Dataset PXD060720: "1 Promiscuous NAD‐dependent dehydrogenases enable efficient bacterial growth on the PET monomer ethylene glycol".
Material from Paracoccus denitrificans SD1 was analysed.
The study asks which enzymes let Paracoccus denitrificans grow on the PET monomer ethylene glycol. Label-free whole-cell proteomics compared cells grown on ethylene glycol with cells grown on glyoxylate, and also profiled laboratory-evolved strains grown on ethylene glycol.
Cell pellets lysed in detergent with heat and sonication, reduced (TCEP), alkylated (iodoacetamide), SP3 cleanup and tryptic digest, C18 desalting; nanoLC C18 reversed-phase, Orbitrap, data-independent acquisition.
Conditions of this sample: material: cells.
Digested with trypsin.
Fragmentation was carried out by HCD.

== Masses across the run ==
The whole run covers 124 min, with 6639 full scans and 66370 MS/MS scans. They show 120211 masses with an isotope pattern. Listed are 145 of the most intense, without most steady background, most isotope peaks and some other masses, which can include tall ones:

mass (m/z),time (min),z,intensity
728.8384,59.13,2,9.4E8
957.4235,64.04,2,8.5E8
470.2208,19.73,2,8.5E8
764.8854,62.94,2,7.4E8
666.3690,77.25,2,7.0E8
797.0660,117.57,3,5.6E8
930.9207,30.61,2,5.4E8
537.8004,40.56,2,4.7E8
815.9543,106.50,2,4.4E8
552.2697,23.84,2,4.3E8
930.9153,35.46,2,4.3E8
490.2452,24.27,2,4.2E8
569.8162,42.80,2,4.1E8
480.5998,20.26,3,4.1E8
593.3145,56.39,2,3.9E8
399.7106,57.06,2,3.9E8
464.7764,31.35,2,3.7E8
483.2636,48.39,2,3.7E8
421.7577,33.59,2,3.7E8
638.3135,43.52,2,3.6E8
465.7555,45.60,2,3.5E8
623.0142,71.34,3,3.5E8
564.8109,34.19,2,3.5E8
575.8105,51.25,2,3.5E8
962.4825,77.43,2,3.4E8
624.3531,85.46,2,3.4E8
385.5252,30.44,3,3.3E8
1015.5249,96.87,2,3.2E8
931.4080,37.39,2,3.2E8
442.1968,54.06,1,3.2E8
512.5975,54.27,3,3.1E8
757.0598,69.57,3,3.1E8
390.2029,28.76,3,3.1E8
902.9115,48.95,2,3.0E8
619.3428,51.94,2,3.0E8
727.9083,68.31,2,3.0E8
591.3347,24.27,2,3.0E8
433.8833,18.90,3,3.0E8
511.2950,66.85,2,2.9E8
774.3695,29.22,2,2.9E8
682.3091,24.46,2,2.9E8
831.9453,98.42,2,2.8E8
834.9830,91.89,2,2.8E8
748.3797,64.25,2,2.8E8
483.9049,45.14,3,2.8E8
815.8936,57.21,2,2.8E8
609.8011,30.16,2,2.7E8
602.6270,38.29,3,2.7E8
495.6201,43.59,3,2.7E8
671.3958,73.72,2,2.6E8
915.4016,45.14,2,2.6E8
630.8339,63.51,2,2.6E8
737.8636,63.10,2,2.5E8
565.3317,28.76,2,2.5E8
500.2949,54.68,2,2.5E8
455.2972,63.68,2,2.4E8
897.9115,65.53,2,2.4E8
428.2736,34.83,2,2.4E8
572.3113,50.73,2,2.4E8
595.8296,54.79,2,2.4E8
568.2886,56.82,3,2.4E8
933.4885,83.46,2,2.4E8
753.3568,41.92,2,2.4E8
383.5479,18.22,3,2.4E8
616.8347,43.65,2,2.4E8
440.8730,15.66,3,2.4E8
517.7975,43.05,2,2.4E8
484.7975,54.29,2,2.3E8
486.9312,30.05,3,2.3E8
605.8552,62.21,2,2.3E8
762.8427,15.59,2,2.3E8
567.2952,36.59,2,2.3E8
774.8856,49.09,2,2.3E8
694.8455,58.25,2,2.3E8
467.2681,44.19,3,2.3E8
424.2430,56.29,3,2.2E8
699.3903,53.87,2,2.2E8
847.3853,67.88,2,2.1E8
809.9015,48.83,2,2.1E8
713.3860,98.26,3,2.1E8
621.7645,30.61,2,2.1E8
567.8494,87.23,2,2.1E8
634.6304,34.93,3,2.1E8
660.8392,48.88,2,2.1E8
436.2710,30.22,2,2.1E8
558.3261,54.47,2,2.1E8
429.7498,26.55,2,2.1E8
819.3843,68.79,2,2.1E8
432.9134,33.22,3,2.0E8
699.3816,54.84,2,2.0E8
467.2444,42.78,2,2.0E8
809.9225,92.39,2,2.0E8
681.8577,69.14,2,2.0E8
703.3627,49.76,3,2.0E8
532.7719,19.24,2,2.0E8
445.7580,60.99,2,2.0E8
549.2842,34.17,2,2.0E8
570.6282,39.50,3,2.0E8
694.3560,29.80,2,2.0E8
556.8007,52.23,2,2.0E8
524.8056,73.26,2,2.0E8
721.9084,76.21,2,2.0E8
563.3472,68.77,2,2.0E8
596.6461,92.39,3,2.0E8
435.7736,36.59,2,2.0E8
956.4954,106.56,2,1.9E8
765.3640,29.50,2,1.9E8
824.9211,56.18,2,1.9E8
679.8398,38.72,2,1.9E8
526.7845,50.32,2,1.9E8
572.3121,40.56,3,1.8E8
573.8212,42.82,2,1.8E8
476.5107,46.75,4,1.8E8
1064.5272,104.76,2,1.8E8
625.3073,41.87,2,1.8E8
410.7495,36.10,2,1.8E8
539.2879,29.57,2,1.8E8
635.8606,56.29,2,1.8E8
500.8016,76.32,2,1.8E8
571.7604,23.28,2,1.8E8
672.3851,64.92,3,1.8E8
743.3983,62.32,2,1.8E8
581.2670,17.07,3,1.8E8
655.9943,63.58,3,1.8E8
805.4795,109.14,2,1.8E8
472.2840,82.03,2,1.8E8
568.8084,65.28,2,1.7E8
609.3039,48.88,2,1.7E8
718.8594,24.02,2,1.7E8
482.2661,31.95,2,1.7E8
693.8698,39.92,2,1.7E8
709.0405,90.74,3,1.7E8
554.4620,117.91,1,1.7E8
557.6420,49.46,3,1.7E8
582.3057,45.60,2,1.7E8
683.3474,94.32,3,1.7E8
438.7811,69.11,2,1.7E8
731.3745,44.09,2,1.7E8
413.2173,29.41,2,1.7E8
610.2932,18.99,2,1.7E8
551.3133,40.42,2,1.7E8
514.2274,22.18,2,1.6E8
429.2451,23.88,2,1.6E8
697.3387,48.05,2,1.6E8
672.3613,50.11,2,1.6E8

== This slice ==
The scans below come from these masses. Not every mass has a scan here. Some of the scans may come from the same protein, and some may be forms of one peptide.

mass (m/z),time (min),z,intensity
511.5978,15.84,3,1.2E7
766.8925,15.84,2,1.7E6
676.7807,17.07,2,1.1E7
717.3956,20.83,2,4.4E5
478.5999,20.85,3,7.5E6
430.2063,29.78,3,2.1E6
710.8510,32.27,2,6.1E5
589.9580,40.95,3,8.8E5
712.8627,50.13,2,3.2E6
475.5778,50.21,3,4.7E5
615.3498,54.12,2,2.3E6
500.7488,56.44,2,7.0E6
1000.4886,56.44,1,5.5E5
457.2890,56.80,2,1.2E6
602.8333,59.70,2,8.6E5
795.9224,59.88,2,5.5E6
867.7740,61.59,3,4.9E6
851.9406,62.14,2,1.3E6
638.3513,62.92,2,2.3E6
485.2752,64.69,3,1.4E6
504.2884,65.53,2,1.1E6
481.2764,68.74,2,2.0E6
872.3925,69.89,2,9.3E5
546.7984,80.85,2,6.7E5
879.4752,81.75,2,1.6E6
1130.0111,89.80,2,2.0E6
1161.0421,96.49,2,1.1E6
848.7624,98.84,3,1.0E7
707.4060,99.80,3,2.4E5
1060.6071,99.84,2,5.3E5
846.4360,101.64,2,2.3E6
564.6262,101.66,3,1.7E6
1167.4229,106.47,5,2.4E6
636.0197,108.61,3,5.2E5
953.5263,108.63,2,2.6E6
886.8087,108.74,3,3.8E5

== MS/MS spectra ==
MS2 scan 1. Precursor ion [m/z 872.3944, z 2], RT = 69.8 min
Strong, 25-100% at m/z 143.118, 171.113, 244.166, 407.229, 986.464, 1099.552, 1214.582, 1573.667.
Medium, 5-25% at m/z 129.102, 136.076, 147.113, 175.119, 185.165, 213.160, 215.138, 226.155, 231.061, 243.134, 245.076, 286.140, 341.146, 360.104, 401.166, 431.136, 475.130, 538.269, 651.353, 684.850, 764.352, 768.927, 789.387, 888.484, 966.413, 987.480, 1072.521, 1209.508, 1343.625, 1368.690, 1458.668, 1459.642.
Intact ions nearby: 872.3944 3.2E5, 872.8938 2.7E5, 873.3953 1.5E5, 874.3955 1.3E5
Proposed peptides:
1) AVDDEDLN[+0.9840]GYLMYPK - 95%
Source protein: Pyruvate carboxylase (Pden_4144, A1B9L4)
Matched peaks:
- y1-H2O+, 129.102
- immonium Y, 136.076
- a2+, 143.118
- y1+, 147.113
- b2+, 171.113
- y2-H2O+, 226.155
- int. DD, 231.061
- y2+, 244.166
- int. DE, 245.076
- b3+, 286.140
- int. DDE, 360.104
- b4+, 401.166
- y3+, 407.229
- int. DDED, 475.130
- y4+, 538.269
- y5+, 651.353
- y8+, 986.464
- y9+, 1099.552
- y10+, 1214.582
- y11+, 1343.625
- y13+, 1573.667

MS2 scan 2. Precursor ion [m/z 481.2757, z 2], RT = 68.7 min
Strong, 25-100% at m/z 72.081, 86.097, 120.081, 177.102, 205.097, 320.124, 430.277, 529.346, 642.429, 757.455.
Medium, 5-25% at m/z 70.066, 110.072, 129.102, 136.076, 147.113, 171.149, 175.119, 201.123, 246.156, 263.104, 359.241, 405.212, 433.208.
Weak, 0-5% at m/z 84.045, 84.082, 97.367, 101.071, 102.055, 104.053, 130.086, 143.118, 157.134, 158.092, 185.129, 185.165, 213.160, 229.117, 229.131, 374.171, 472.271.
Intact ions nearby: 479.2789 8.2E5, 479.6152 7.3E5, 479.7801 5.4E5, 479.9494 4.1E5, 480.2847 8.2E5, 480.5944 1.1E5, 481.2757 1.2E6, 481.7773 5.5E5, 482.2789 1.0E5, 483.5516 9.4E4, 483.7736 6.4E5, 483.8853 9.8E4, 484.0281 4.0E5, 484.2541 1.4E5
Proposed peptides:
1) GFDLVAIAR - 99%
Source protein: Lipoprotein, YaeC family (Pden_4308, A1BA28)
Matched peaks:
- immonium V, 72.081
- immonium L/I, 86.097
- immonium F, 120.081
- int. AI-CO, 157.134
- y1-NH3+, 158.092
- y1+, 175.119
- a2+, 177.102
- int. AI, 185.129
- int. LV-CO, 185.165
- int. DL-CO, 201.123
- b2+, 205.097
- int. LV, 213.160
- int. DL, 229.117
- y2-NH3+, 229.131
- y2+, 246.156
- int. FD, 263.104
- b3+, 320.124
- y3+, 359.241
- a4+, 405.212
- y4+, 430.277
- b4+, 433.208
- precursor-H2O++, 472.271
- y5+, 529.346
- y6+, 642.429
- y7+, 757.455

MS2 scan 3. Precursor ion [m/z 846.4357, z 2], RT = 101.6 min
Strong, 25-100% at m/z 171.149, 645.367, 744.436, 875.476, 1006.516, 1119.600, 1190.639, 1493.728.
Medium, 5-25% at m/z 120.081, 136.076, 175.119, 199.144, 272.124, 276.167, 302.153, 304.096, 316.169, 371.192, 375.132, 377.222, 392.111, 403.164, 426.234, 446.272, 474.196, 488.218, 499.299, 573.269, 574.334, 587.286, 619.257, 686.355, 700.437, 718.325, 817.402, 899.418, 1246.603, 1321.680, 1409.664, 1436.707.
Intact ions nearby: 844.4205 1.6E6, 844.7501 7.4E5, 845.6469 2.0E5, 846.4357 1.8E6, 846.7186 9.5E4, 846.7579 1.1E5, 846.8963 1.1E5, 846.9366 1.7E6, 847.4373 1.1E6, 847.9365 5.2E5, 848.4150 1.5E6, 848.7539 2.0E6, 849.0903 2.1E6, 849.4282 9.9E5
Proposed peptides:
1) VVGDMALMMVAQGLTR - 99%
Source protein: Pyruvate carboxylase (Pden_4144, A1B9L4)
Matched peaks:
- a2+, 171.149
- y1+, 175.119
- b2+, 199.144
- int. VGD, 272.124
- y2+, 276.167
- int. MVA, 302.153
- int. GDM, 304.096
- int. MAL, 316.169
- b4+, 371.192
- int. GDMA, 375.132
- int. VGDM, 403.164
- y4+, 446.272
- b6+, 573.269
- y5+, 574.334
- y6+, 645.367
- b7+, 686.355
- y7+, 744.436
- b8+, 817.402
- y8+, 875.476
- y9+, 1006.516
- y10+, 1119.600
- y11+, 1190.639
- b12+, 1246.603
- y12+, 1321.680
- y13+, 1436.707
- y14+, 1493.728

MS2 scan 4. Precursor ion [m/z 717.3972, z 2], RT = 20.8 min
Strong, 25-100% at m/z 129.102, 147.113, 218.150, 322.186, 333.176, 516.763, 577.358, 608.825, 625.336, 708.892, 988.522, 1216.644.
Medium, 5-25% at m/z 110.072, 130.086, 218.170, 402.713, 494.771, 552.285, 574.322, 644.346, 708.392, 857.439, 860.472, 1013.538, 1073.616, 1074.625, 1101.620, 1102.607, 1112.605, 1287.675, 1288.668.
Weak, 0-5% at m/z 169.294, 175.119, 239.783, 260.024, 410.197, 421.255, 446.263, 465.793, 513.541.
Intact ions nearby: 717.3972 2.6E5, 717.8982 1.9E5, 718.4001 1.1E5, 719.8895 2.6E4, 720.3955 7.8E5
Proposed peptides:
1) ALHVRPGEQIDAK - 99%
Source protein: Pyruvate carboxylase (Pden_4144, A1B9L4)
Matched peaks:
- immonium H, 110.072
- y1-H2O+, 129.102
- y1-NH3+, 130.086
- y1+, 147.113
- y2+, 218.150
- b3+, 322.186
- y3+, 333.176
- b4+, 421.255
- y4+, 446.263
- b9++, 494.771
- y5+, 574.322
- b5+, 577.358
- b11++, 608.825
- y11++, 625.336
- b12++, 644.346
- precursor-H2O++, 708.392
- precursor-NH3++, 708.892
- y8+, 857.439
- b8+, 860.472
- b9+, 988.522
- y9+, 1013.538
- a10+, 1073.616
- a10+ isotope, 1074.625
- b10+, 1101.620
- y10+, 1112.605
- b11+, 1216.644
- b12+, 1287.675

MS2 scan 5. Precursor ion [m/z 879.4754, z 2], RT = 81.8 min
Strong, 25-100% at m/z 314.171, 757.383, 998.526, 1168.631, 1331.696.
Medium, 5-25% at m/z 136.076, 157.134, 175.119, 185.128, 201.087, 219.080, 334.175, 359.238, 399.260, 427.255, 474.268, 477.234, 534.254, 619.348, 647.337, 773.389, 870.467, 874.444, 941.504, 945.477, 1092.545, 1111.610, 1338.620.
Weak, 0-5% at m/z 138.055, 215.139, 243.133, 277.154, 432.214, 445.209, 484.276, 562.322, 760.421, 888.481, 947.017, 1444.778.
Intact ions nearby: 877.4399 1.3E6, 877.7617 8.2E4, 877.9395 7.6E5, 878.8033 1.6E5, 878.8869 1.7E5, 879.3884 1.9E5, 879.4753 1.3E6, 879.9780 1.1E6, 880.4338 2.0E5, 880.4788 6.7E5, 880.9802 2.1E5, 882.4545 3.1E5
Proposed peptides:
1) LAEIYGIGALPADDLAR - 99%
Source protein: Penicillin amidase (Pden_4002, A1B974)
Matched peaks:
- immonium Y, 136.076
- a2+, 157.134
- y1+, 175.119
- b2+, 185.128
- int. AE, 201.087
- int. EI-CO, 215.139
- int. EI, 243.133
- int. IY, 277.154
- b3+, 314.171
- int. IYG, 334.175
- y3+, 359.238
- a4+, 399.260
- b4+, 427.255
- y4+, 474.268
- int. AEIY, 477.234
- a6+, 619.348
- b6+, 647.337
- y7+, 757.383
- b7+, 760.421
- y8+, 870.467
- b9+, 888.481
- y9+, 941.504
- y10+, 998.526
- y11+, 1111.610
- y12+, 1168.631
- y13+, 1331.696
- y14+, 1444.778

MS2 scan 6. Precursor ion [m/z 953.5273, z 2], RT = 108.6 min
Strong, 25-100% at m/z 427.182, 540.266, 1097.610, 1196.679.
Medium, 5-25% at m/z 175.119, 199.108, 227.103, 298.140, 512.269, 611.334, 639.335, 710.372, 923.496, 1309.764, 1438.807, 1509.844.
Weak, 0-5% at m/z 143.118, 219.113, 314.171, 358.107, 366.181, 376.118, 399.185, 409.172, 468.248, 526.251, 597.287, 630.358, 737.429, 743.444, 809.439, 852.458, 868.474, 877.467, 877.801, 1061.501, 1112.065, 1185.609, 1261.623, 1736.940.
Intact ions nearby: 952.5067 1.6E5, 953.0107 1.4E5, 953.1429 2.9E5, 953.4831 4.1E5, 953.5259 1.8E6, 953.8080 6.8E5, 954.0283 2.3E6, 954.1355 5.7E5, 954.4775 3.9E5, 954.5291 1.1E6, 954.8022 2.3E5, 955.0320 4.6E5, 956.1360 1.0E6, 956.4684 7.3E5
Proposed peptides:
1) AVPEAEIVPAWILNLDR - 99%
Source protein: Phospholipid/glycerol acyltransferase (Pden_2936, A1B676)
Matched peaks:
- a2+, 143.118
- y1+, 175.119
- int. PE-CO, 199.108
- int. PE, 227.103
- int. PEA, 298.140
- int. AEI, 314.171
- int. PEAE, 427.182
- b5+, 468.248
- int. PEAEI, 540.266
- b6+, 597.287
- y5+, 630.358
- int. PEAEIV, 639.335
- b7+, 710.372
- y6+, 743.444
- b8+, 809.439
- y15++, 868.474
- y9+, 1097.610
- y10+, 1196.679
- y11+, 1309.764
- y12+, 1438.807
- y13+, 1509.844

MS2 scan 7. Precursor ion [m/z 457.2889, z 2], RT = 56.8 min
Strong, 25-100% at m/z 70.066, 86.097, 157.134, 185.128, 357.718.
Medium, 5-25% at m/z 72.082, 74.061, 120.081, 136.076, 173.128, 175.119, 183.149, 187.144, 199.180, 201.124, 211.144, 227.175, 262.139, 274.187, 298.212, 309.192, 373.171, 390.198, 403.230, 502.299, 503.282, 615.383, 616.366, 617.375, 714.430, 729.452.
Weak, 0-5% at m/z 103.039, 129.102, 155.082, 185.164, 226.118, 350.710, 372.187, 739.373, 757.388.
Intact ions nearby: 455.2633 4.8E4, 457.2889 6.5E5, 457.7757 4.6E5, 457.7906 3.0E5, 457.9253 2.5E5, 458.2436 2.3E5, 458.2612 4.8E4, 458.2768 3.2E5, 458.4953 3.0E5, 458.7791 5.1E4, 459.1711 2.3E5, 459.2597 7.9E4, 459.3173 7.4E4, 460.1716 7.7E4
Proposed peptides:
1) ALLLLQDK - 99%
Source protein: Lipoprotein, YaeC family (Pden_4308, A1BA28)
Matched peaks:
- immonium L/I, 86.097
- y1-H2O+, 129.102
- a2+, 157.134
- b2+, 185.128
- int. LL-CO, 199.180
- int. LL, 227.175
- y2+, 262.139
- b3+, 298.212
- y3-H2O+, 372.187
- y3-NH3+, 373.171
- y3+, 390.198
- y4+, 503.282
- y5+, 616.366
- y6+, 729.452
Probably co-isolated: LPPGAYGTIVEVR (3+), giving y1+ 175.119, b2+ 211.144, y2+ 274.187, y3+ 403.230, y4+ 502.299, y5+ 615.383, b8+ 757.388

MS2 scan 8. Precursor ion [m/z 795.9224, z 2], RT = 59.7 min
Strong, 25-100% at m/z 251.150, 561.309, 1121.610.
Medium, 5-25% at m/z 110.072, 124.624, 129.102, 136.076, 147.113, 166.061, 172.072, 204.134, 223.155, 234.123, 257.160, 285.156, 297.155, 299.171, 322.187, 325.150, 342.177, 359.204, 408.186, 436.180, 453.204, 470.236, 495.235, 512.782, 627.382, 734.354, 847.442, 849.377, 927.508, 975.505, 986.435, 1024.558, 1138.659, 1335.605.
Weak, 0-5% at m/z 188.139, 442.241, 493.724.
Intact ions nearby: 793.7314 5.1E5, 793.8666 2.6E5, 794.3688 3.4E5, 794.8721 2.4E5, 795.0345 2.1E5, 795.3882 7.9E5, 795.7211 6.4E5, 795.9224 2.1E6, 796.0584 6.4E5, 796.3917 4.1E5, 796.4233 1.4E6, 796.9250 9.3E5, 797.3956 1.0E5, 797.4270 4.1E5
Proposed peptides:
1) GNLGQPPGGWPAALQK - 99%
Source protein: Pyruvate carboxylase (Pden_4144, A1B9L4)
Matched peaks:
- y1-H2O+, 129.102
- y1+, 147.113
- b2+, 172.072
- a3+, 257.160
- b3+, 285.156
- int. LGQ, 299.171
- b4-NH3+, 325.150
- b4+, 342.177
- a5+, 442.241
- b5-NH3+, 453.204
- b5+, 470.236
- int. PPGGW, 495.235
- y10++, 512.782
- y11++, 561.309
- y6+, 627.382
- y9+, 927.508
- y10+, 1024.558
- y11+, 1121.610

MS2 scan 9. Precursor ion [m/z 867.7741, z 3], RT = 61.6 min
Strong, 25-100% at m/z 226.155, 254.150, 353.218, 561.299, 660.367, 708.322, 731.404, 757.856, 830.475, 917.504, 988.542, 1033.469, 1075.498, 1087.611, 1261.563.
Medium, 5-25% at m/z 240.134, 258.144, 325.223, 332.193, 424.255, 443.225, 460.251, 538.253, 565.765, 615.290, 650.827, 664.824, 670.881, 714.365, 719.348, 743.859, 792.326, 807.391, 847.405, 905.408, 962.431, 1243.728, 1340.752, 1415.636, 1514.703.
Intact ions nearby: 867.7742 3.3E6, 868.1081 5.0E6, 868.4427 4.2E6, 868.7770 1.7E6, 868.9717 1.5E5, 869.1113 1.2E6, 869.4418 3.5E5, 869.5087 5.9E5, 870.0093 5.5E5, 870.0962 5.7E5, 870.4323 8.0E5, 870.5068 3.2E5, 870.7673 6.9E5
Proposed peptides:
1) ADPANEGHLGAPMPGVVASVAVTQGQK - 99%
Source protein: Pyruvate carboxylase (Pden_4144, A1B9L4)
Matched peaks:
- int. PGV, 254.150
- y2-NH3+, 258.144
- y3+, 332.193
- int. PGVV, 353.218
- int. PGVVA, 424.255
- y4-NH3+, 443.225
- y4+, 460.251
- y5+, 561.299
- b12++, 565.765
- y6+, 660.367
- y14++, 670.881
- b15++, 708.322
- y7+, 731.404
- b16++, 757.856
- b8+, 792.326
- b17++, 807.391
- y8+, 830.475
- b9+, 905.408
- y9+, 917.504
- b10+, 962.431
- y10+, 988.542
- b11+, 1033.469
- y11+, 1087.611
- b13+, 1261.563
- y14+, 1340.752
- b15+, 1415.636
- b16+, 1514.703

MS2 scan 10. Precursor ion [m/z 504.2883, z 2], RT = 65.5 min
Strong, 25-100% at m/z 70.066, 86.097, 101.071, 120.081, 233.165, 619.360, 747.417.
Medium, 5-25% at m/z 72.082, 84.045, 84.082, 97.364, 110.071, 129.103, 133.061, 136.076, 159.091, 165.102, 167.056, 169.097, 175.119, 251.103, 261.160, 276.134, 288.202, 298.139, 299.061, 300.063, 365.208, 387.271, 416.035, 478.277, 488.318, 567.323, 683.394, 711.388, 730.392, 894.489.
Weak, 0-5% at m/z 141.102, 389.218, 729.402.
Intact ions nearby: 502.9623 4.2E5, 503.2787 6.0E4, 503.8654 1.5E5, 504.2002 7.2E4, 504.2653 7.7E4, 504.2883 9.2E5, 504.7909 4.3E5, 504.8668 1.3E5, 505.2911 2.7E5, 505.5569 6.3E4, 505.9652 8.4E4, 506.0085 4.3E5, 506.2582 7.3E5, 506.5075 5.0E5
Proposed peptides:
1) LFQMTVLR - 99%
Source protein: Penicillin amidase (Pden_4002, A1B974)
Matched peaks:
- immonium V, 72.082
- immonium Q-NH3, 84.045
- immonium L/I, 86.097
- immonium Q, 101.071
- immonium F, 120.081
- y1+, 175.119
- a2+, 233.165
- b2+, 261.160
- int. FQ, 276.134
- y2+, 288.202
- y6-H2O++, 365.208
- y3+, 387.271
- b3+, 389.218
- y4+, 488.318
- y5+, 619.360
- y6-H2O+, 729.402
- y6-NH3+, 730.392
- y6+, 747.417
- y7+, 894.489

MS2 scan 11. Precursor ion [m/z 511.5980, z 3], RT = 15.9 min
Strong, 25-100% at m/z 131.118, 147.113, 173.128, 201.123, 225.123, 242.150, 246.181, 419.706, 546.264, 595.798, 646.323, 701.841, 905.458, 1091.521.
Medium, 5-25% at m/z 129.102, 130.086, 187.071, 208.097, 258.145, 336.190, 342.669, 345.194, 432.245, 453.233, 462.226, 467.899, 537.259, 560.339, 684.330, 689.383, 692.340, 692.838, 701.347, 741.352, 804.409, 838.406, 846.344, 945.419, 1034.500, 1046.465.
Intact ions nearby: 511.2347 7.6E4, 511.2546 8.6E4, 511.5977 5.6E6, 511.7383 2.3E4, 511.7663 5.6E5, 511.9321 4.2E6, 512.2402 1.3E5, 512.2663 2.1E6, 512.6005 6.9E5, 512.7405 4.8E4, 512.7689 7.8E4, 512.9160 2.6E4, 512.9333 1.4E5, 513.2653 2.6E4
Proposed peptides:
1) LQTVGETDEKGEVK - 99%
Source protein: Pyruvate carboxylase (Pden_4144, A1B9L4)
Matched peaks:
- y1-H2O+, 129.102
- y1-NH3+, 130.086
- y1+, 147.113
- int. TV-CO, 173.128
- int. GE, 187.071
- int. TV, 201.123
- b2-NH3+, 225.123
- b2+, 242.150
- y2+, 246.181
- int. EK, 258.145
- y6-H2O++, 336.190
- y6++, 345.194
- y4+, 432.245
- y8++, 453.233
- y10-H2O++, 537.259
- y10++, 546.264
- y5+, 560.339
- y11++, 595.798
- y12++, 646.323
- y6+, 689.383
- y13-H2O++, 701.347
- y13-NH3++, 701.841
- y7+, 804.409
- y8+, 905.458
- y9+, 1034.500
- y10+, 1091.521

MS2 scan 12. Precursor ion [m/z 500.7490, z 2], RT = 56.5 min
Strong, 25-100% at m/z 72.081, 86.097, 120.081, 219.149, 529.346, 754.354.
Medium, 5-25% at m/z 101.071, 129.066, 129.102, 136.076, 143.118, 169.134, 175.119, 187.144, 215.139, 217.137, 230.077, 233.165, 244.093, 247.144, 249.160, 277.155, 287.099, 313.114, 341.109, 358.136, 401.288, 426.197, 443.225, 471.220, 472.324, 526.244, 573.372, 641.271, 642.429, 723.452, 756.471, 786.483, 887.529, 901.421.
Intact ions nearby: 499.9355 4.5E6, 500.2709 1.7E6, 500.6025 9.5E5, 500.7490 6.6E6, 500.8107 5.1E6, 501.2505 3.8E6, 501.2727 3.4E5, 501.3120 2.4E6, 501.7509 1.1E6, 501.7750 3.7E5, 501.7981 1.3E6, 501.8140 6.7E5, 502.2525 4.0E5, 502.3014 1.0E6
Proposed peptides:
1) VFLDYMGR - 99%
Source protein: Pyruvate carboxylase (Pden_4144, A1B9L4)
Matched peaks:
- immonium V, 72.081
- immonium L/I, 86.097
- immonium F, 120.081
- immonium Y, 136.076
- y1+, 175.119
- a2+, 219.149
- b2+, 247.144
- y4+, 526.244
- y5+, 641.271
- y6+, 754.354
- y7+, 901.421
Probably co-isolated: LTGGVATLLR (2+), giving b2+ 215.139, y3+ 401.288, y5+ 573.372, y8+ 786.483, y9+ 887.529

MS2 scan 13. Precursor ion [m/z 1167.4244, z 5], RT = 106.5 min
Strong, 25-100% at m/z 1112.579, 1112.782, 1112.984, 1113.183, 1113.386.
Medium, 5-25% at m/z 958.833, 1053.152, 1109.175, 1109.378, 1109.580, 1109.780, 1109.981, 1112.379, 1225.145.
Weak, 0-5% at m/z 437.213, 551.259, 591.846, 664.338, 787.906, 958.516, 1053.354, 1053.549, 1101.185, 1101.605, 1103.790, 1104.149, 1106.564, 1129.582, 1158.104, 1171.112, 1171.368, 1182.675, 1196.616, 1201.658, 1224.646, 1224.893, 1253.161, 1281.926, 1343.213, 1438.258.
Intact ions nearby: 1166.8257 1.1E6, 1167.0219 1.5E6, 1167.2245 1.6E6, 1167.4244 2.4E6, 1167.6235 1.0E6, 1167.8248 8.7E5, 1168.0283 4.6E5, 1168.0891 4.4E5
Proposed peptides: unidentified

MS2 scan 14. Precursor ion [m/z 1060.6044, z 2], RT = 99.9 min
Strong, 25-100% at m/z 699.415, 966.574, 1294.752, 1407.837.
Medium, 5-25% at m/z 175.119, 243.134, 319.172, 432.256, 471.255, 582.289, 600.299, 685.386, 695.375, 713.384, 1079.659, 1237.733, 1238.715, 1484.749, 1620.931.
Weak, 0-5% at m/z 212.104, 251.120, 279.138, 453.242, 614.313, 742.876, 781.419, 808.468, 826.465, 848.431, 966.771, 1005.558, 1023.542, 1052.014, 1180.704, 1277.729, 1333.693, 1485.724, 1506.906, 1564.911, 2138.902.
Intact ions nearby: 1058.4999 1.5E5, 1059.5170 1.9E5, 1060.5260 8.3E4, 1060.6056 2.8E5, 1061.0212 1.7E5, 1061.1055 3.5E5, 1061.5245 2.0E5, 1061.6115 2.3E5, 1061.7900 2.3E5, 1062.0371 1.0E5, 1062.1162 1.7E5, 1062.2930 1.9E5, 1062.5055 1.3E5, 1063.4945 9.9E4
Proposed peptides:
1) IELGSGGVIGGTIPGIPAVLSGR - 99%
Source protein: Penicillin amidase (Pden_4002, A1B974)
Matched peaks:
- y1+, 175.119
- b2+, 243.134
- y3+, 319.172
- y4+, 432.256
- b7+, 614.313
- a8+, 685.386
- b8-H2O+, 695.375
- y7+, 699.415
- b8+, 713.384
- b9+, 826.465
- y10+, 966.574
- b12-H2O+, 1023.542
- y11+, 1079.659
- y12+, 1180.704
- y13+, 1237.733
- y14-NH3+, 1277.729
- y14+, 1294.752
- y15+, 1407.837
- y16+, 1506.906
- y18+, 1620.931

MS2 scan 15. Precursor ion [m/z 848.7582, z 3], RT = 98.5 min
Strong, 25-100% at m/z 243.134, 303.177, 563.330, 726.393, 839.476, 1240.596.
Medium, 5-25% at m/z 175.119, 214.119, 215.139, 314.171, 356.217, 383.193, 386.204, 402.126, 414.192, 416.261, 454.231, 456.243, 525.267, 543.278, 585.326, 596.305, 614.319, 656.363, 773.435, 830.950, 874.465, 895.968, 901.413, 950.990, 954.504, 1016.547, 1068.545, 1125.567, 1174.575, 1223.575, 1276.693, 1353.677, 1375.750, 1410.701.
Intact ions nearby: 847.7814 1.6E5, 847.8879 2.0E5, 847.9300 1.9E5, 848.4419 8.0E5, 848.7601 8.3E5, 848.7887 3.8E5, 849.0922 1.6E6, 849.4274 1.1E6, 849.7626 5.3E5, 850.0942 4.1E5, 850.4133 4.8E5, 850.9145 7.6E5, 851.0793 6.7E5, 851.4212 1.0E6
Proposed peptides: unknown

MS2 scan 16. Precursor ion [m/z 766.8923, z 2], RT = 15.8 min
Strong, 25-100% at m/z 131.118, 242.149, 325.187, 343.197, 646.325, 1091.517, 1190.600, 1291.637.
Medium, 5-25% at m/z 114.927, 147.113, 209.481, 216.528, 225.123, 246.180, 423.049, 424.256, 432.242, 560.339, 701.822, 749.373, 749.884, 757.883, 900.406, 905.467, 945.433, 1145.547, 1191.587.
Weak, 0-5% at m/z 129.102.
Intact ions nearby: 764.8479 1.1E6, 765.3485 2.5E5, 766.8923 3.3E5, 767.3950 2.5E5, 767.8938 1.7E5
The same neutral mass as scan 11, at another charge and at about the same time. Recurring here: scan 11's b2+, y1+, y2+, y4+, y5+, y8+, y10+ and y12++.
Proposed peptides:
1) LQTVGETDEKGEVK - 99%
Source protein: Pyruvate carboxylase (Pden_4144, A1B9L4)
Matched peaks:
- y1-H2O+, 129.102
- y1+, 147.113
- b2-NH3+, 225.123
- b2+, 242.149
- y2+, 246.180
- b3-H2O+, 325.187
- b3+, 343.197
- b4-H2O+, 424.256
- y4+, 432.242
- y5+, 560.339
- y12++, 646.325
- precursor-H2O++, 757.883
- y8+, 905.467
- y10+, 1091.517
- y11+, 1190.600
- y12+, 1291.637

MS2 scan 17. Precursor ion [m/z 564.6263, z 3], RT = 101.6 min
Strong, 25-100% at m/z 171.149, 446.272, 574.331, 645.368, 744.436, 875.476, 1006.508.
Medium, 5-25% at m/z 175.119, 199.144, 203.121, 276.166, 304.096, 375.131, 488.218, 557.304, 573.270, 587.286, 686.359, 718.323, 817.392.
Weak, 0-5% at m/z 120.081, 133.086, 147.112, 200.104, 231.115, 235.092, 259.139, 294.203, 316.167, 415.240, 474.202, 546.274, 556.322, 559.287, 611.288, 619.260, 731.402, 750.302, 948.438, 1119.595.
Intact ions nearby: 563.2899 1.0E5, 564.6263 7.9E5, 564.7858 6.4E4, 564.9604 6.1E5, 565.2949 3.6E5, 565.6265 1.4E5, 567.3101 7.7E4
Same neutral mass as scan 3, at another charge and at about the same time. Shared peaks include scan 3's y2+, y4+, y5+, y6+, y7+, y8+, y9+ and y10+.
Proposed peptides:
1) VVGDMALMMVAQGLTR - 99%
Source protein: Pyruvate carboxylase (Pden_4144, A1B9L4)
Matched peaks:
- a2+, 171.149
- y1+, 175.119
- b2+, 199.144
- int. AQ, 200.104
- int. MV-CO, 203.121
- int. MV, 231.115
- y2-NH3+, 259.139
- y2+, 276.166
- int. GDM, 304.096
- int. MAL, 316.167
- int. GDMA, 375.131
- y4+, 446.272
- y5-H2O+, 556.322
- y5-NH3+, 557.304
- b6+, 573.270
- y5+, 574.331
- y6+, 645.368
- b7+, 686.359
- y7+, 744.436
- b8+, 817.392
- y8+, 875.476
- b9+, 948.438
- y9+, 1006.508
- y10+, 1119.595

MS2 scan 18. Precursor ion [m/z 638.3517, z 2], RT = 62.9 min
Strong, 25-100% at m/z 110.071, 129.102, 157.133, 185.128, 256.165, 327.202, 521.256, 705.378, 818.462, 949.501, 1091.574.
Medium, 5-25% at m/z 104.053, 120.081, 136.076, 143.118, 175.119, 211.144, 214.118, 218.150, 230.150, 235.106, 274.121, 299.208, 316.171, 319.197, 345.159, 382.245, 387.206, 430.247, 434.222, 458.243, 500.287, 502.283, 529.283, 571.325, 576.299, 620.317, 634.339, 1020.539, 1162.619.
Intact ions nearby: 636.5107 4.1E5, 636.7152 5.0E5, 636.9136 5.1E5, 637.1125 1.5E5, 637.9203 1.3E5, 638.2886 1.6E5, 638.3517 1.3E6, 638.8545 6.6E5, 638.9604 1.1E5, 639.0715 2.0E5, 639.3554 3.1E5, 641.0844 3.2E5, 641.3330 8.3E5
Proposed peptides:
1) LAAAMLALSDTKA - 99%
Source protein: Phospholipid/glycerol acyltransferase (Pden_2936, A1B676)
Matched peaks:
- immonium M, 104.053
- a2+, 157.133
- b2+, 185.128
- int. AAA, 214.118
- y2+, 218.150
- int. TK, 230.150
- b3+, 256.165
- int. AAM, 274.121
- a4+, 299.208
- int. AML, 316.171
- y3+, 319.197
- b4+, 327.202
- int. AAAM, 345.159
- int. AAML, 387.206
- a5+, 430.247
- y4+, 434.222
- b5+, 458.243
- y5+, 521.256
- b6+, 571.325
- y6+, 634.339
- y7+, 705.378
- y8+, 818.462
- y9+, 949.501
- y10+, 1020.539
- y11+, 1091.574
- y12+, 1162.619

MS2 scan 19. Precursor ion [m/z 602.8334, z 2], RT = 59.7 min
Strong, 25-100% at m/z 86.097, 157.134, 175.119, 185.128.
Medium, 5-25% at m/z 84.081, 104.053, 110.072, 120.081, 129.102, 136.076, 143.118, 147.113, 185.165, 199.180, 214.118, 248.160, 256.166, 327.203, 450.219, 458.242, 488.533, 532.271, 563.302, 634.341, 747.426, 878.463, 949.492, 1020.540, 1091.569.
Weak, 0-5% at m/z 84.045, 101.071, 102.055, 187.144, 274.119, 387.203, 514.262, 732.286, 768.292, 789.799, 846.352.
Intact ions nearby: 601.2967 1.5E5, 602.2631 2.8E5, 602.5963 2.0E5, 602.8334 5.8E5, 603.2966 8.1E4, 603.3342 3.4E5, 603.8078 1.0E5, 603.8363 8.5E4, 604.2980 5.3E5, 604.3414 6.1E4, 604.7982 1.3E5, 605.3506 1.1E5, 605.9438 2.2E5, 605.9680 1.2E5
Against scan 18, the neutral mass is about 71.04 Da lighter. The peaks in common include scan 18's b2+, b3+, b4+ and b5+. Shifted by that mass: scan 18's y2+ to 147.113 (y1+ here), y3+ to 248.160 (y2+ here), y5+ to 450.219 (y4+ here), y6+ to 563.302 (y5+ here), y7+ to 634.341 (y6+ here).
Proposed peptides:
1) LAAAMLALSDTK - 99%
Source protein: Phospholipid/glycerol acyltransferase (Pden_2936, A1B676)
Matched peaks:
- immonium K-NH3, 84.081
- immonium L/I, 86.097
- immonium M, 104.053
- y1-H2O+, 129.102
- y1+, 147.113
- a2+, 157.134
- b2+, 185.128
- int. AAA, 214.118
- y2+, 248.160
- b3+, 256.166
- b4+, 327.203
- int. AAML, 387.203
- y4+, 450.219
- b5+, 458.242
- y5+, 563.302
- y6+, 634.341
- y7+, 747.426
- y8+, 878.463
- y9+, 949.492
- y10+, 1020.540
- y11+, 1091.569

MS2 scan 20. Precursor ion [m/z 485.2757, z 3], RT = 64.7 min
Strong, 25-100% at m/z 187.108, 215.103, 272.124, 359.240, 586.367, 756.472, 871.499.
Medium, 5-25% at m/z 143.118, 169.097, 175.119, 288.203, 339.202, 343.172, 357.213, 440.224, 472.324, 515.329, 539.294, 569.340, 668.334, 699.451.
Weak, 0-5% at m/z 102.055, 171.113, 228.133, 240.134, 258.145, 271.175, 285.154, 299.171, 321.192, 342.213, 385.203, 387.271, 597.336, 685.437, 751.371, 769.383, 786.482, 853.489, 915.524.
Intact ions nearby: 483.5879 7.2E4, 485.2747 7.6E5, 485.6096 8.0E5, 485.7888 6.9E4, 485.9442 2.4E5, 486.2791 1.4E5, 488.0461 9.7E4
Proposed peptides:
1) RADPVETVAQVLR - 99%
Source protein: Phospholipid/glycerol acyltransferase (Pden_2936, A1B676)
Matched peaks:
- immonium E, 102.055
- y1+, 175.119
- y2-NH3+, 271.175
- y2+, 288.203
- int. VAQ, 299.171
- b3+, 343.172
- y3+, 387.271
- b4+, 440.224
- y4+, 515.329
- b5+, 539.294
- y5-NH3+, 569.340
- y5+, 586.367
- b6+, 668.334
- y6+, 685.437
- b7-H2O+, 751.371
- b7+, 769.383
- y7+, 786.482
- y8+, 915.524

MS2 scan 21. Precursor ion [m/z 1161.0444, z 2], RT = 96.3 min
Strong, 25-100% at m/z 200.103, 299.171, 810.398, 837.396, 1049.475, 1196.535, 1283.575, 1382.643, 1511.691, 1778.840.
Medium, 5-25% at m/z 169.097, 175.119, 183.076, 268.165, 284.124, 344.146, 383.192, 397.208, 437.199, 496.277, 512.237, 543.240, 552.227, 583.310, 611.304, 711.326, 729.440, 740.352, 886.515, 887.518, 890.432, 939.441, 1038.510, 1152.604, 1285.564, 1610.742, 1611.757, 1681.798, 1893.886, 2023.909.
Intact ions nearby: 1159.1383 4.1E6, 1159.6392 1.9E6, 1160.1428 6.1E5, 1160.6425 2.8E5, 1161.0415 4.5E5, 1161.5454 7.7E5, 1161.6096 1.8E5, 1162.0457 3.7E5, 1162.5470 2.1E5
Proposed peptides:
1) AQVEDPAVEVSFPDSVVDMMR - 99%
Source protein: Pyruvate carboxylase (Pden_4144, A1B9L4)
Matched peaks:
- int. PA, 169.097
- y1+, 175.119
- b2-NH3+, 183.076
- b2+, 200.103
- int. PAV, 268.165
- int. DPA, 284.124
- b3+, 299.171
- int. VED, 344.146
- int. DPAV, 383.192
- int. PAVE, 397.208
- y3+, 437.199
- int. PAVEV, 496.277
- b5+, 543.240
- y4+, 552.227
- int. PAVEVS, 583.310
- b7+, 711.326
- b8+, 810.398
- y7+, 837.396
- b9+, 939.441
- b10+, 1038.510
- y9+, 1049.475
- y10+, 1196.535
- y11+, 1283.575
- y12+, 1382.643
- y13+, 1511.691
- y14+, 1610.742
- y14+ isotope, 1611.757
- y15+, 1681.798
- y16+, 1778.840
- y17+, 1893.886

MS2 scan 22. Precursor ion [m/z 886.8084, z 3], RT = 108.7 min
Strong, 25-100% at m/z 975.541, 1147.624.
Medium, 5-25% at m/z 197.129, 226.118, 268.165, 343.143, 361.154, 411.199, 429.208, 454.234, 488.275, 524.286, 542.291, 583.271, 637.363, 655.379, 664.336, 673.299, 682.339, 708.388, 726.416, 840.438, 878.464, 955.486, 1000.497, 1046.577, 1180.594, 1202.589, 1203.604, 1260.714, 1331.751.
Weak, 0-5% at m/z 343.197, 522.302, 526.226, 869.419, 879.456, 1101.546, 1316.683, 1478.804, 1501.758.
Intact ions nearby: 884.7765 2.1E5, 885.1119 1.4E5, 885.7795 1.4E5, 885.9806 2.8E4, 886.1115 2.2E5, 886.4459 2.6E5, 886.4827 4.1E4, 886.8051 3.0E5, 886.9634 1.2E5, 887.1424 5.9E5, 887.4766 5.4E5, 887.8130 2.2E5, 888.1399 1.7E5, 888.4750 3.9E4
Proposed peptides:
1) TAAGGALLANDPQFALTAPGLWYLAR - 99%
Source protein: Penicillin amidase (Pden_4002, A1B974)
Matched peaks:
- b3-H2O+, 226.118
- int. PGL, 268.165
- b6-H2O+, 411.199
- b6+, 429.208
- y8++, 488.275
- y4+, 522.302
- b7-H2O+, 524.286
- b7+, 542.291
- b8-H2O+, 637.363
- b8+, 655.379
- y5+, 708.388
- b9+, 726.416
- b11+, 955.486
- y8+, 975.541
- y9+, 1046.577
- y10+, 1147.624
- b13+, 1180.594
- y11+, 1260.714
- y12+, 1331.751
- y13+, 1478.804

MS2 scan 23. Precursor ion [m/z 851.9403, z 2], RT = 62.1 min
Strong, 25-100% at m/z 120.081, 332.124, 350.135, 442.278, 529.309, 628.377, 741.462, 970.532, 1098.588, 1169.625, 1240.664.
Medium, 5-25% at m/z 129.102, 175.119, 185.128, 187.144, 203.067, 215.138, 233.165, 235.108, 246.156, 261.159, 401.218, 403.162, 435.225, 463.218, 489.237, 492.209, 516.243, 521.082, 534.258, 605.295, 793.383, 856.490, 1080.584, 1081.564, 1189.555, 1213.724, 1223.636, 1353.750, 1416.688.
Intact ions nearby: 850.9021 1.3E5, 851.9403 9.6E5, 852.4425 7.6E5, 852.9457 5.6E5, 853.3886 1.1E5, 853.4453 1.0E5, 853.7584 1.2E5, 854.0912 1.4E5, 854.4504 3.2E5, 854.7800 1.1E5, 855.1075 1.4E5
Proposed peptides:
1) DSFIAAQNDIVSPVAR - 99%
Source protein: Penicillin amidase (Pden_4002, A1B974)
Matched peaks:
- immonium F, 120.081
- y1+, 175.119
- int. IA, 185.128
- b2+, 203.067
- int. FI-CO, 233.165
- int. SF, 235.108
- y2+, 246.156
- int. FI, 261.159
- b3-H2O+, 332.124
- b3+, 350.135
- a4+, 435.225
- y4+, 442.278
- b4+, 463.218
- b5-H2O+, 516.243
- y5+, 529.309
- b5+, 534.258
- b6+, 605.295
- y6+, 628.377
- y7+, 741.462
- y8+, 856.490
- y9+, 970.532
- y10-H2O+, 1080.584
- y10-NH3+, 1081.564
- y10+, 1098.588
- y11+, 1169.625
- y12-NH3+, 1223.636
- y12+, 1240.664
- y13+, 1353.750

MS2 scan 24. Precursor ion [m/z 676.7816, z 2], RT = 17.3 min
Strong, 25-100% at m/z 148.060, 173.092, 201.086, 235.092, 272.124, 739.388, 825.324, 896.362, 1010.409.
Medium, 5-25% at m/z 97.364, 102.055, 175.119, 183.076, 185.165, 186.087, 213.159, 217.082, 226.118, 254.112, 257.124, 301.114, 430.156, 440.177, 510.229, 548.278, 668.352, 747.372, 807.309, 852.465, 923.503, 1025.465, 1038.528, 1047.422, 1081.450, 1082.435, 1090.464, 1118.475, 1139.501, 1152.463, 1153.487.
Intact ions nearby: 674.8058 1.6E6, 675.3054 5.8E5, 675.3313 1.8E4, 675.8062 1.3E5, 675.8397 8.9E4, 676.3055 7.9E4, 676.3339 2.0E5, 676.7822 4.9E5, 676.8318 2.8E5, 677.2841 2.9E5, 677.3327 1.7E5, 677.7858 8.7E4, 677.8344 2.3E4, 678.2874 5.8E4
Proposed peptides: unassigned

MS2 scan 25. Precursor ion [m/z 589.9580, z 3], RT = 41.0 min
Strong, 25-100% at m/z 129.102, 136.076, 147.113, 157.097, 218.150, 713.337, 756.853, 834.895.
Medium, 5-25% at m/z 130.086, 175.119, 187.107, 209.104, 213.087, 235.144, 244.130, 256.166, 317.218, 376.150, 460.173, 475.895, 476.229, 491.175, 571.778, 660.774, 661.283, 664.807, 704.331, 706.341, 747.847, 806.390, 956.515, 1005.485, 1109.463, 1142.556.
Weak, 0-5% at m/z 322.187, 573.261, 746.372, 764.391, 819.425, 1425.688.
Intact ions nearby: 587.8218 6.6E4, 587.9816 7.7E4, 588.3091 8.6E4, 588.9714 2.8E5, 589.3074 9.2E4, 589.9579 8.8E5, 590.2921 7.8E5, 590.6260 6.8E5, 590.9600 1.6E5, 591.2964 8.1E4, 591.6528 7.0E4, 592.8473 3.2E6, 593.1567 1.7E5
Proposed peptides:
1) VGVSPGEHGEIMEEVAK - 99%
Source protein: Lipoprotein, YaeC family (Pden_4308, A1BA28)
Matched peaks:
- a2+, 129.102
- y1-NH3+, 130.086
- y1+, 147.113
- b2+, 157.097
- int. VS, 187.107
- y2+, 218.150
- int. GVS, 244.130
- b3+, 256.166
- y3+, 317.218
- y10++, 571.778
- y12++, 664.807
- y13-H2O++, 704.331
- y6+, 706.341
- y13++, 713.337
- y14-H2O++, 747.847
- y14++, 756.853
- y15++, 806.390
- y7+, 819.425
- y16++, 834.895
- y9+, 1005.485
- y10+, 1142.556

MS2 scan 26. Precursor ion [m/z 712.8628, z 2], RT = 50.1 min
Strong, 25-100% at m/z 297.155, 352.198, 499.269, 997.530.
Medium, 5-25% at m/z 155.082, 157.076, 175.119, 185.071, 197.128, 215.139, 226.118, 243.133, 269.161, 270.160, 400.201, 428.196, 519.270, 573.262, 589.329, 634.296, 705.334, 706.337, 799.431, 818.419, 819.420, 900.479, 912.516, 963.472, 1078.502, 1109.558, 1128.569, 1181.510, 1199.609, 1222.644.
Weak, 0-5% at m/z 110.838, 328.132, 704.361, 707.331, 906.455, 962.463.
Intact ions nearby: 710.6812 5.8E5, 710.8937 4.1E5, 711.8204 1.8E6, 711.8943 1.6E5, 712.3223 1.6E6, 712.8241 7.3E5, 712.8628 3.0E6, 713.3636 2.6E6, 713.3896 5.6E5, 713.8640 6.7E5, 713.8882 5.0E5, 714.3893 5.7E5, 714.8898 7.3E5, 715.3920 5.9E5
Proposed peptides:
1) PGAAMPPVDIEATR - 99%
Source protein: Pyruvate carboxylase (Pden_4144, A1B9L4)
Matched peaks:
- b2+, 155.082
- y1+, 175.119
- int. PV, 197.128
- int. IE-CO, 215.139
- b3+, 226.118
- int. IE, 243.133
- a4+, 269.161
- b4+, 297.155
- a5+, 400.201
- b5+, 428.196
- y9++, 499.269
- y5+, 589.329
- y6+, 704.361
- y8+, 900.479
- y9+, 997.530
- y10+, 1128.569
- y11+, 1199.609

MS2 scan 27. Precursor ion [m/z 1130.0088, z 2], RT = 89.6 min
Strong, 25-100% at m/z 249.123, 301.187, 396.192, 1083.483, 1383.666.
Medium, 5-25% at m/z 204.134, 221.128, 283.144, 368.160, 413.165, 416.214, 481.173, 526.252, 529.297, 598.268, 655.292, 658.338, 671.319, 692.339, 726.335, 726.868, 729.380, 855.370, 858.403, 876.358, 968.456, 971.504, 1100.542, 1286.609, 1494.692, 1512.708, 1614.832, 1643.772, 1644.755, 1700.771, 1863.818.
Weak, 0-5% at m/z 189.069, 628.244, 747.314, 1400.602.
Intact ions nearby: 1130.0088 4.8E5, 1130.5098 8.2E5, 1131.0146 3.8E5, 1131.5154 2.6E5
Proposed peptides:
1) TFFYGMEPGEEIEAEIDPGK - 99%
Source protein: Pyruvate carboxylase (Pden_4144, A1B9L4)
Matched peaks:
- int. GM, 189.069
- y2+, 204.134
- a2+, 221.128
- b2+, 249.123
- y3+, 301.187
- int. FYG, 368.160
- b3+, 396.192
- int. EPGE, 413.165
- y4+, 416.214
- int. YGME, 481.173
- int. PGEEI, 526.252
- y5+, 529.297
- b5-H2O+, 598.268
- int. PGEEIE, 655.292
- y6+, 658.338
- y13++, 692.339
- y7+, 729.380
- b6+, 747.314
- b7+, 876.358
- y9+, 971.504
- y10+, 1100.542
- y12+, 1286.609
- y13+, 1383.666
- y14-H2O+, 1494.692
- y14+, 1512.708
- y16+, 1700.771
- y17+, 1863.818

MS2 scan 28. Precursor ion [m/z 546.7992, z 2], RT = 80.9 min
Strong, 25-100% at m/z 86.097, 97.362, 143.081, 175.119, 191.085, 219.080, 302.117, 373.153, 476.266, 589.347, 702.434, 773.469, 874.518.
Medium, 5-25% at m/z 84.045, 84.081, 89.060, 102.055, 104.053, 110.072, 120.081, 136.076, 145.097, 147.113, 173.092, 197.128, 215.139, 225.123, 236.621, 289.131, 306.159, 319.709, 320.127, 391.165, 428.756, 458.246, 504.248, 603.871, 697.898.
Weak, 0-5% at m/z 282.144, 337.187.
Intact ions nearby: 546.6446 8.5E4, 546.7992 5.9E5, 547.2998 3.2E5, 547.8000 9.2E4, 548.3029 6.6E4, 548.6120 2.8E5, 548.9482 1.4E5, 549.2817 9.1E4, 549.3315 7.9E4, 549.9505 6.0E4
Proposed peptides:
1) SMTALIGLMR - 99%
Source protein: Penicillin amidase (Pden_4002, A1B974)
Matched peaks:
- immonium L/I, 86.097
- immonium M, 104.053
- int. TA-CO, 145.097
- int. TA, 173.092
- y1+, 175.119
- a2+, 191.085
- b2+, 219.080
- y2-NH3+, 289.131
- b3-H2O+, 302.117
- y2+, 306.159
- b3+, 320.127
- b4-H2O+, 373.153
- b4+, 391.165
- y8-H2O++, 428.756
- y4+, 476.266
- b5+, 504.248
- y5+, 589.347
- y6+, 702.434
- y7+, 773.469
- y8+, 874.518

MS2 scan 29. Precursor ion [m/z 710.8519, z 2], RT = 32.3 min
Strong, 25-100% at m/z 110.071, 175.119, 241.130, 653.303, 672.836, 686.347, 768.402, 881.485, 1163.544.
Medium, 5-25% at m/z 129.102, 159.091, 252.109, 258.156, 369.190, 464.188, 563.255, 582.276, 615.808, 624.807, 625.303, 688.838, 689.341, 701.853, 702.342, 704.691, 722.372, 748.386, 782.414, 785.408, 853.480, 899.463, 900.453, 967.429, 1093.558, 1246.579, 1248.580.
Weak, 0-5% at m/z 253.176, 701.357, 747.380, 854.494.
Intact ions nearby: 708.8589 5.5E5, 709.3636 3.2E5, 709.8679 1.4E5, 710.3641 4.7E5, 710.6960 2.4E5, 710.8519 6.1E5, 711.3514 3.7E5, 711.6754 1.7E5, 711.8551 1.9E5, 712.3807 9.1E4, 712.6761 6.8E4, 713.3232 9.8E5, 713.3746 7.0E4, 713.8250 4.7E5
Proposed peptides:
1) TRPVAGADYWER - 90%
Source protein: Phospholipid/glycerol acyltransferase (Pden_2936, A1B676)
Matched peaks:
- immonium W, 159.091
- y1+, 175.119
- b2-NH3+, 241.130
- b2+, 258.156
- y10++, 582.276
- y4+, 653.303
- precursor-H2O++, 701.853
- precursor-NH3++, 702.342
- b8+, 768.402
- y8+, 967.429
- y10+, 1163.544
- b11+, 1246.579
Probably co-isolated: RPDQTIAVPDHNVPTTPDR (3+), giving b3+ 369.190, y6+ 686.347, b7+ 782.414, b8+ 881.485, y8+ 899.463, b10+ 1093.558

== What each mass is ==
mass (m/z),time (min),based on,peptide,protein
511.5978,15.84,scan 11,LQTVGETDEKGEVK,Pyruvate carboxylase (A1B9L4)
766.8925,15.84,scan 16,LQTVGETDEKGEVK,Pyruvate carboxylase (A1B9L4)
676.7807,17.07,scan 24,unknown,-
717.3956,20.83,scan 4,ALHVRPGEQIDAK,Pyruvate carboxylase (A1B9L4)
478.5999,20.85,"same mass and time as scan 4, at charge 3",ALHVRPGEQIDAK,Pyruvate carboxylase (A1B9L4)
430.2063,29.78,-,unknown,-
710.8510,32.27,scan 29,TRPVAGADYWER,Phospholipid/glycerol acyltransferase (A1B676)
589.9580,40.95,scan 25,VGVSPGEHGEIMEEVAK,"Lipoprotein, YaeC family (A1BA28)"
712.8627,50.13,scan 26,PGAAMPPVDIEATR,Pyruvate carboxylase (A1B9L4)
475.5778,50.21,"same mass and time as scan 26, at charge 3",PGAAMPPVDIEATR,Pyruvate carboxylase (A1B9L4)
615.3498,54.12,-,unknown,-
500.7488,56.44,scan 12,VFLDYMGR,Pyruvate carboxylase (A1B9L4)
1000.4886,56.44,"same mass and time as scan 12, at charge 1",VFLDYMGR,Pyruvate carboxylase (A1B9L4)
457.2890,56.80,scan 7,ALLLLQDK,"Lipoprotein, YaeC family (A1BA28)"
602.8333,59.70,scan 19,LAAAMLALSDTK,Phospholipid/glycerol acyltransferase (A1B676)
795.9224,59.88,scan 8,GNLGQPPGGWPAALQK,Pyruvate carboxylase (A1B9L4)
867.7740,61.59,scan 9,ADPANEGHLGAPMPGVVASVAVTQGQK,Pyruvate carboxylase (A1B9L4)
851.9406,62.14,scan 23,DSFIAAQNDIVSPVAR,Penicillin amidase (A1B974)
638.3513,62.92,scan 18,LAAAMLALSDTKA,Phospholipid/glycerol acyltransferase (A1B676)
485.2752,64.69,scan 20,RADPVETVAQVLR,Phospholipid/glycerol acyltransferase (A1B676)
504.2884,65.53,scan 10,LFQMTVLR,Penicillin amidase (A1B974)
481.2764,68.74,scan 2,GFDLVAIAR,"Lipoprotein, YaeC family (A1BA28)"
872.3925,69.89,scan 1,AVDDEDLN[+0.9840]GYLMYPK,Pyruvate carboxylase (A1B9L4)
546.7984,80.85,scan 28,SMTALIGLMR,Penicillin amidase (A1B974)
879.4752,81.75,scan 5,LAEIYGIGALPADDLAR,Penicillin amidase (A1B974)
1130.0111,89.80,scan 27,TFFYGMEPGEEIEAEIDPGK,Pyruvate carboxylase (A1B9L4)
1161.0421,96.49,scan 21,AQVEDPAVEVSFPDSVVDMMR,Pyruvate carboxylase (A1B9L4)
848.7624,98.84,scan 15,unknown,-
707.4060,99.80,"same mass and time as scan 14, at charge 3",IELGSGGVIGGTIPGIPAVLSGR,Penicillin amidase (A1B974)
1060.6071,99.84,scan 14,IELGSGGVIGGTIPGIPAVLSGR,Penicillin amidase (A1B974)
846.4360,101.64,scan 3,VVGDMALMMVAQGLTR,Pyruvate carboxylase (A1B9L4)
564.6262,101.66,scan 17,VVGDMALMMVAQGLTR,Pyruvate carboxylase (A1B9L4)
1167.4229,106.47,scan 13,unknown,-
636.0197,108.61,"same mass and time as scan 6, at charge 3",AVPEAEIVPAWILNLDR,Phospholipid/glycerol acyltransferase (A1B676)
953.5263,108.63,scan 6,AVPEAEIVPAWILNLDR,Phospholipid/glycerol acyltransferase (A1B676)
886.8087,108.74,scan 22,TAAGGALLANDPQFALTAPGLWYLAR,Penicillin amidase (A1B974)

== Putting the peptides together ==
- Scans 1, 3, 4, 8, 9, 11, 12, 16, 17, 21, 26 and 27: 10 peptides of Pyruvate carboxylase (Pden_4144, A1B9L4). These scans cover residues 878-930, 943-956, 967-989, 1003-1022, 1028-1041, 1070-1096 and 1125-1137 of its 1144 residues.
- Scans 2, 7 and 25: 3 peptides of Lipoprotein, YaeC family (Pden_4308, A1BA28). These scans cover residues 31-47, 95-103 and 140-147 of its 264 residues.
- Scans 5, 10, 14, 22, 23 and 28: 6 peptides of Penicillin amidase (Pden_4002, A1B974). These scans cover residues 83-90, 97-113, 271-319, 417-426 and 546-561 of its 818 residues.
- Scans 6, 18, 19, 20 and 29: 5 peptides of Phospholipid/glycerol acyltransferase (Pden_2936, A1B676). These scans cover residues 64-75, 100-112, 145-161 and 198-210 of its 210 residues.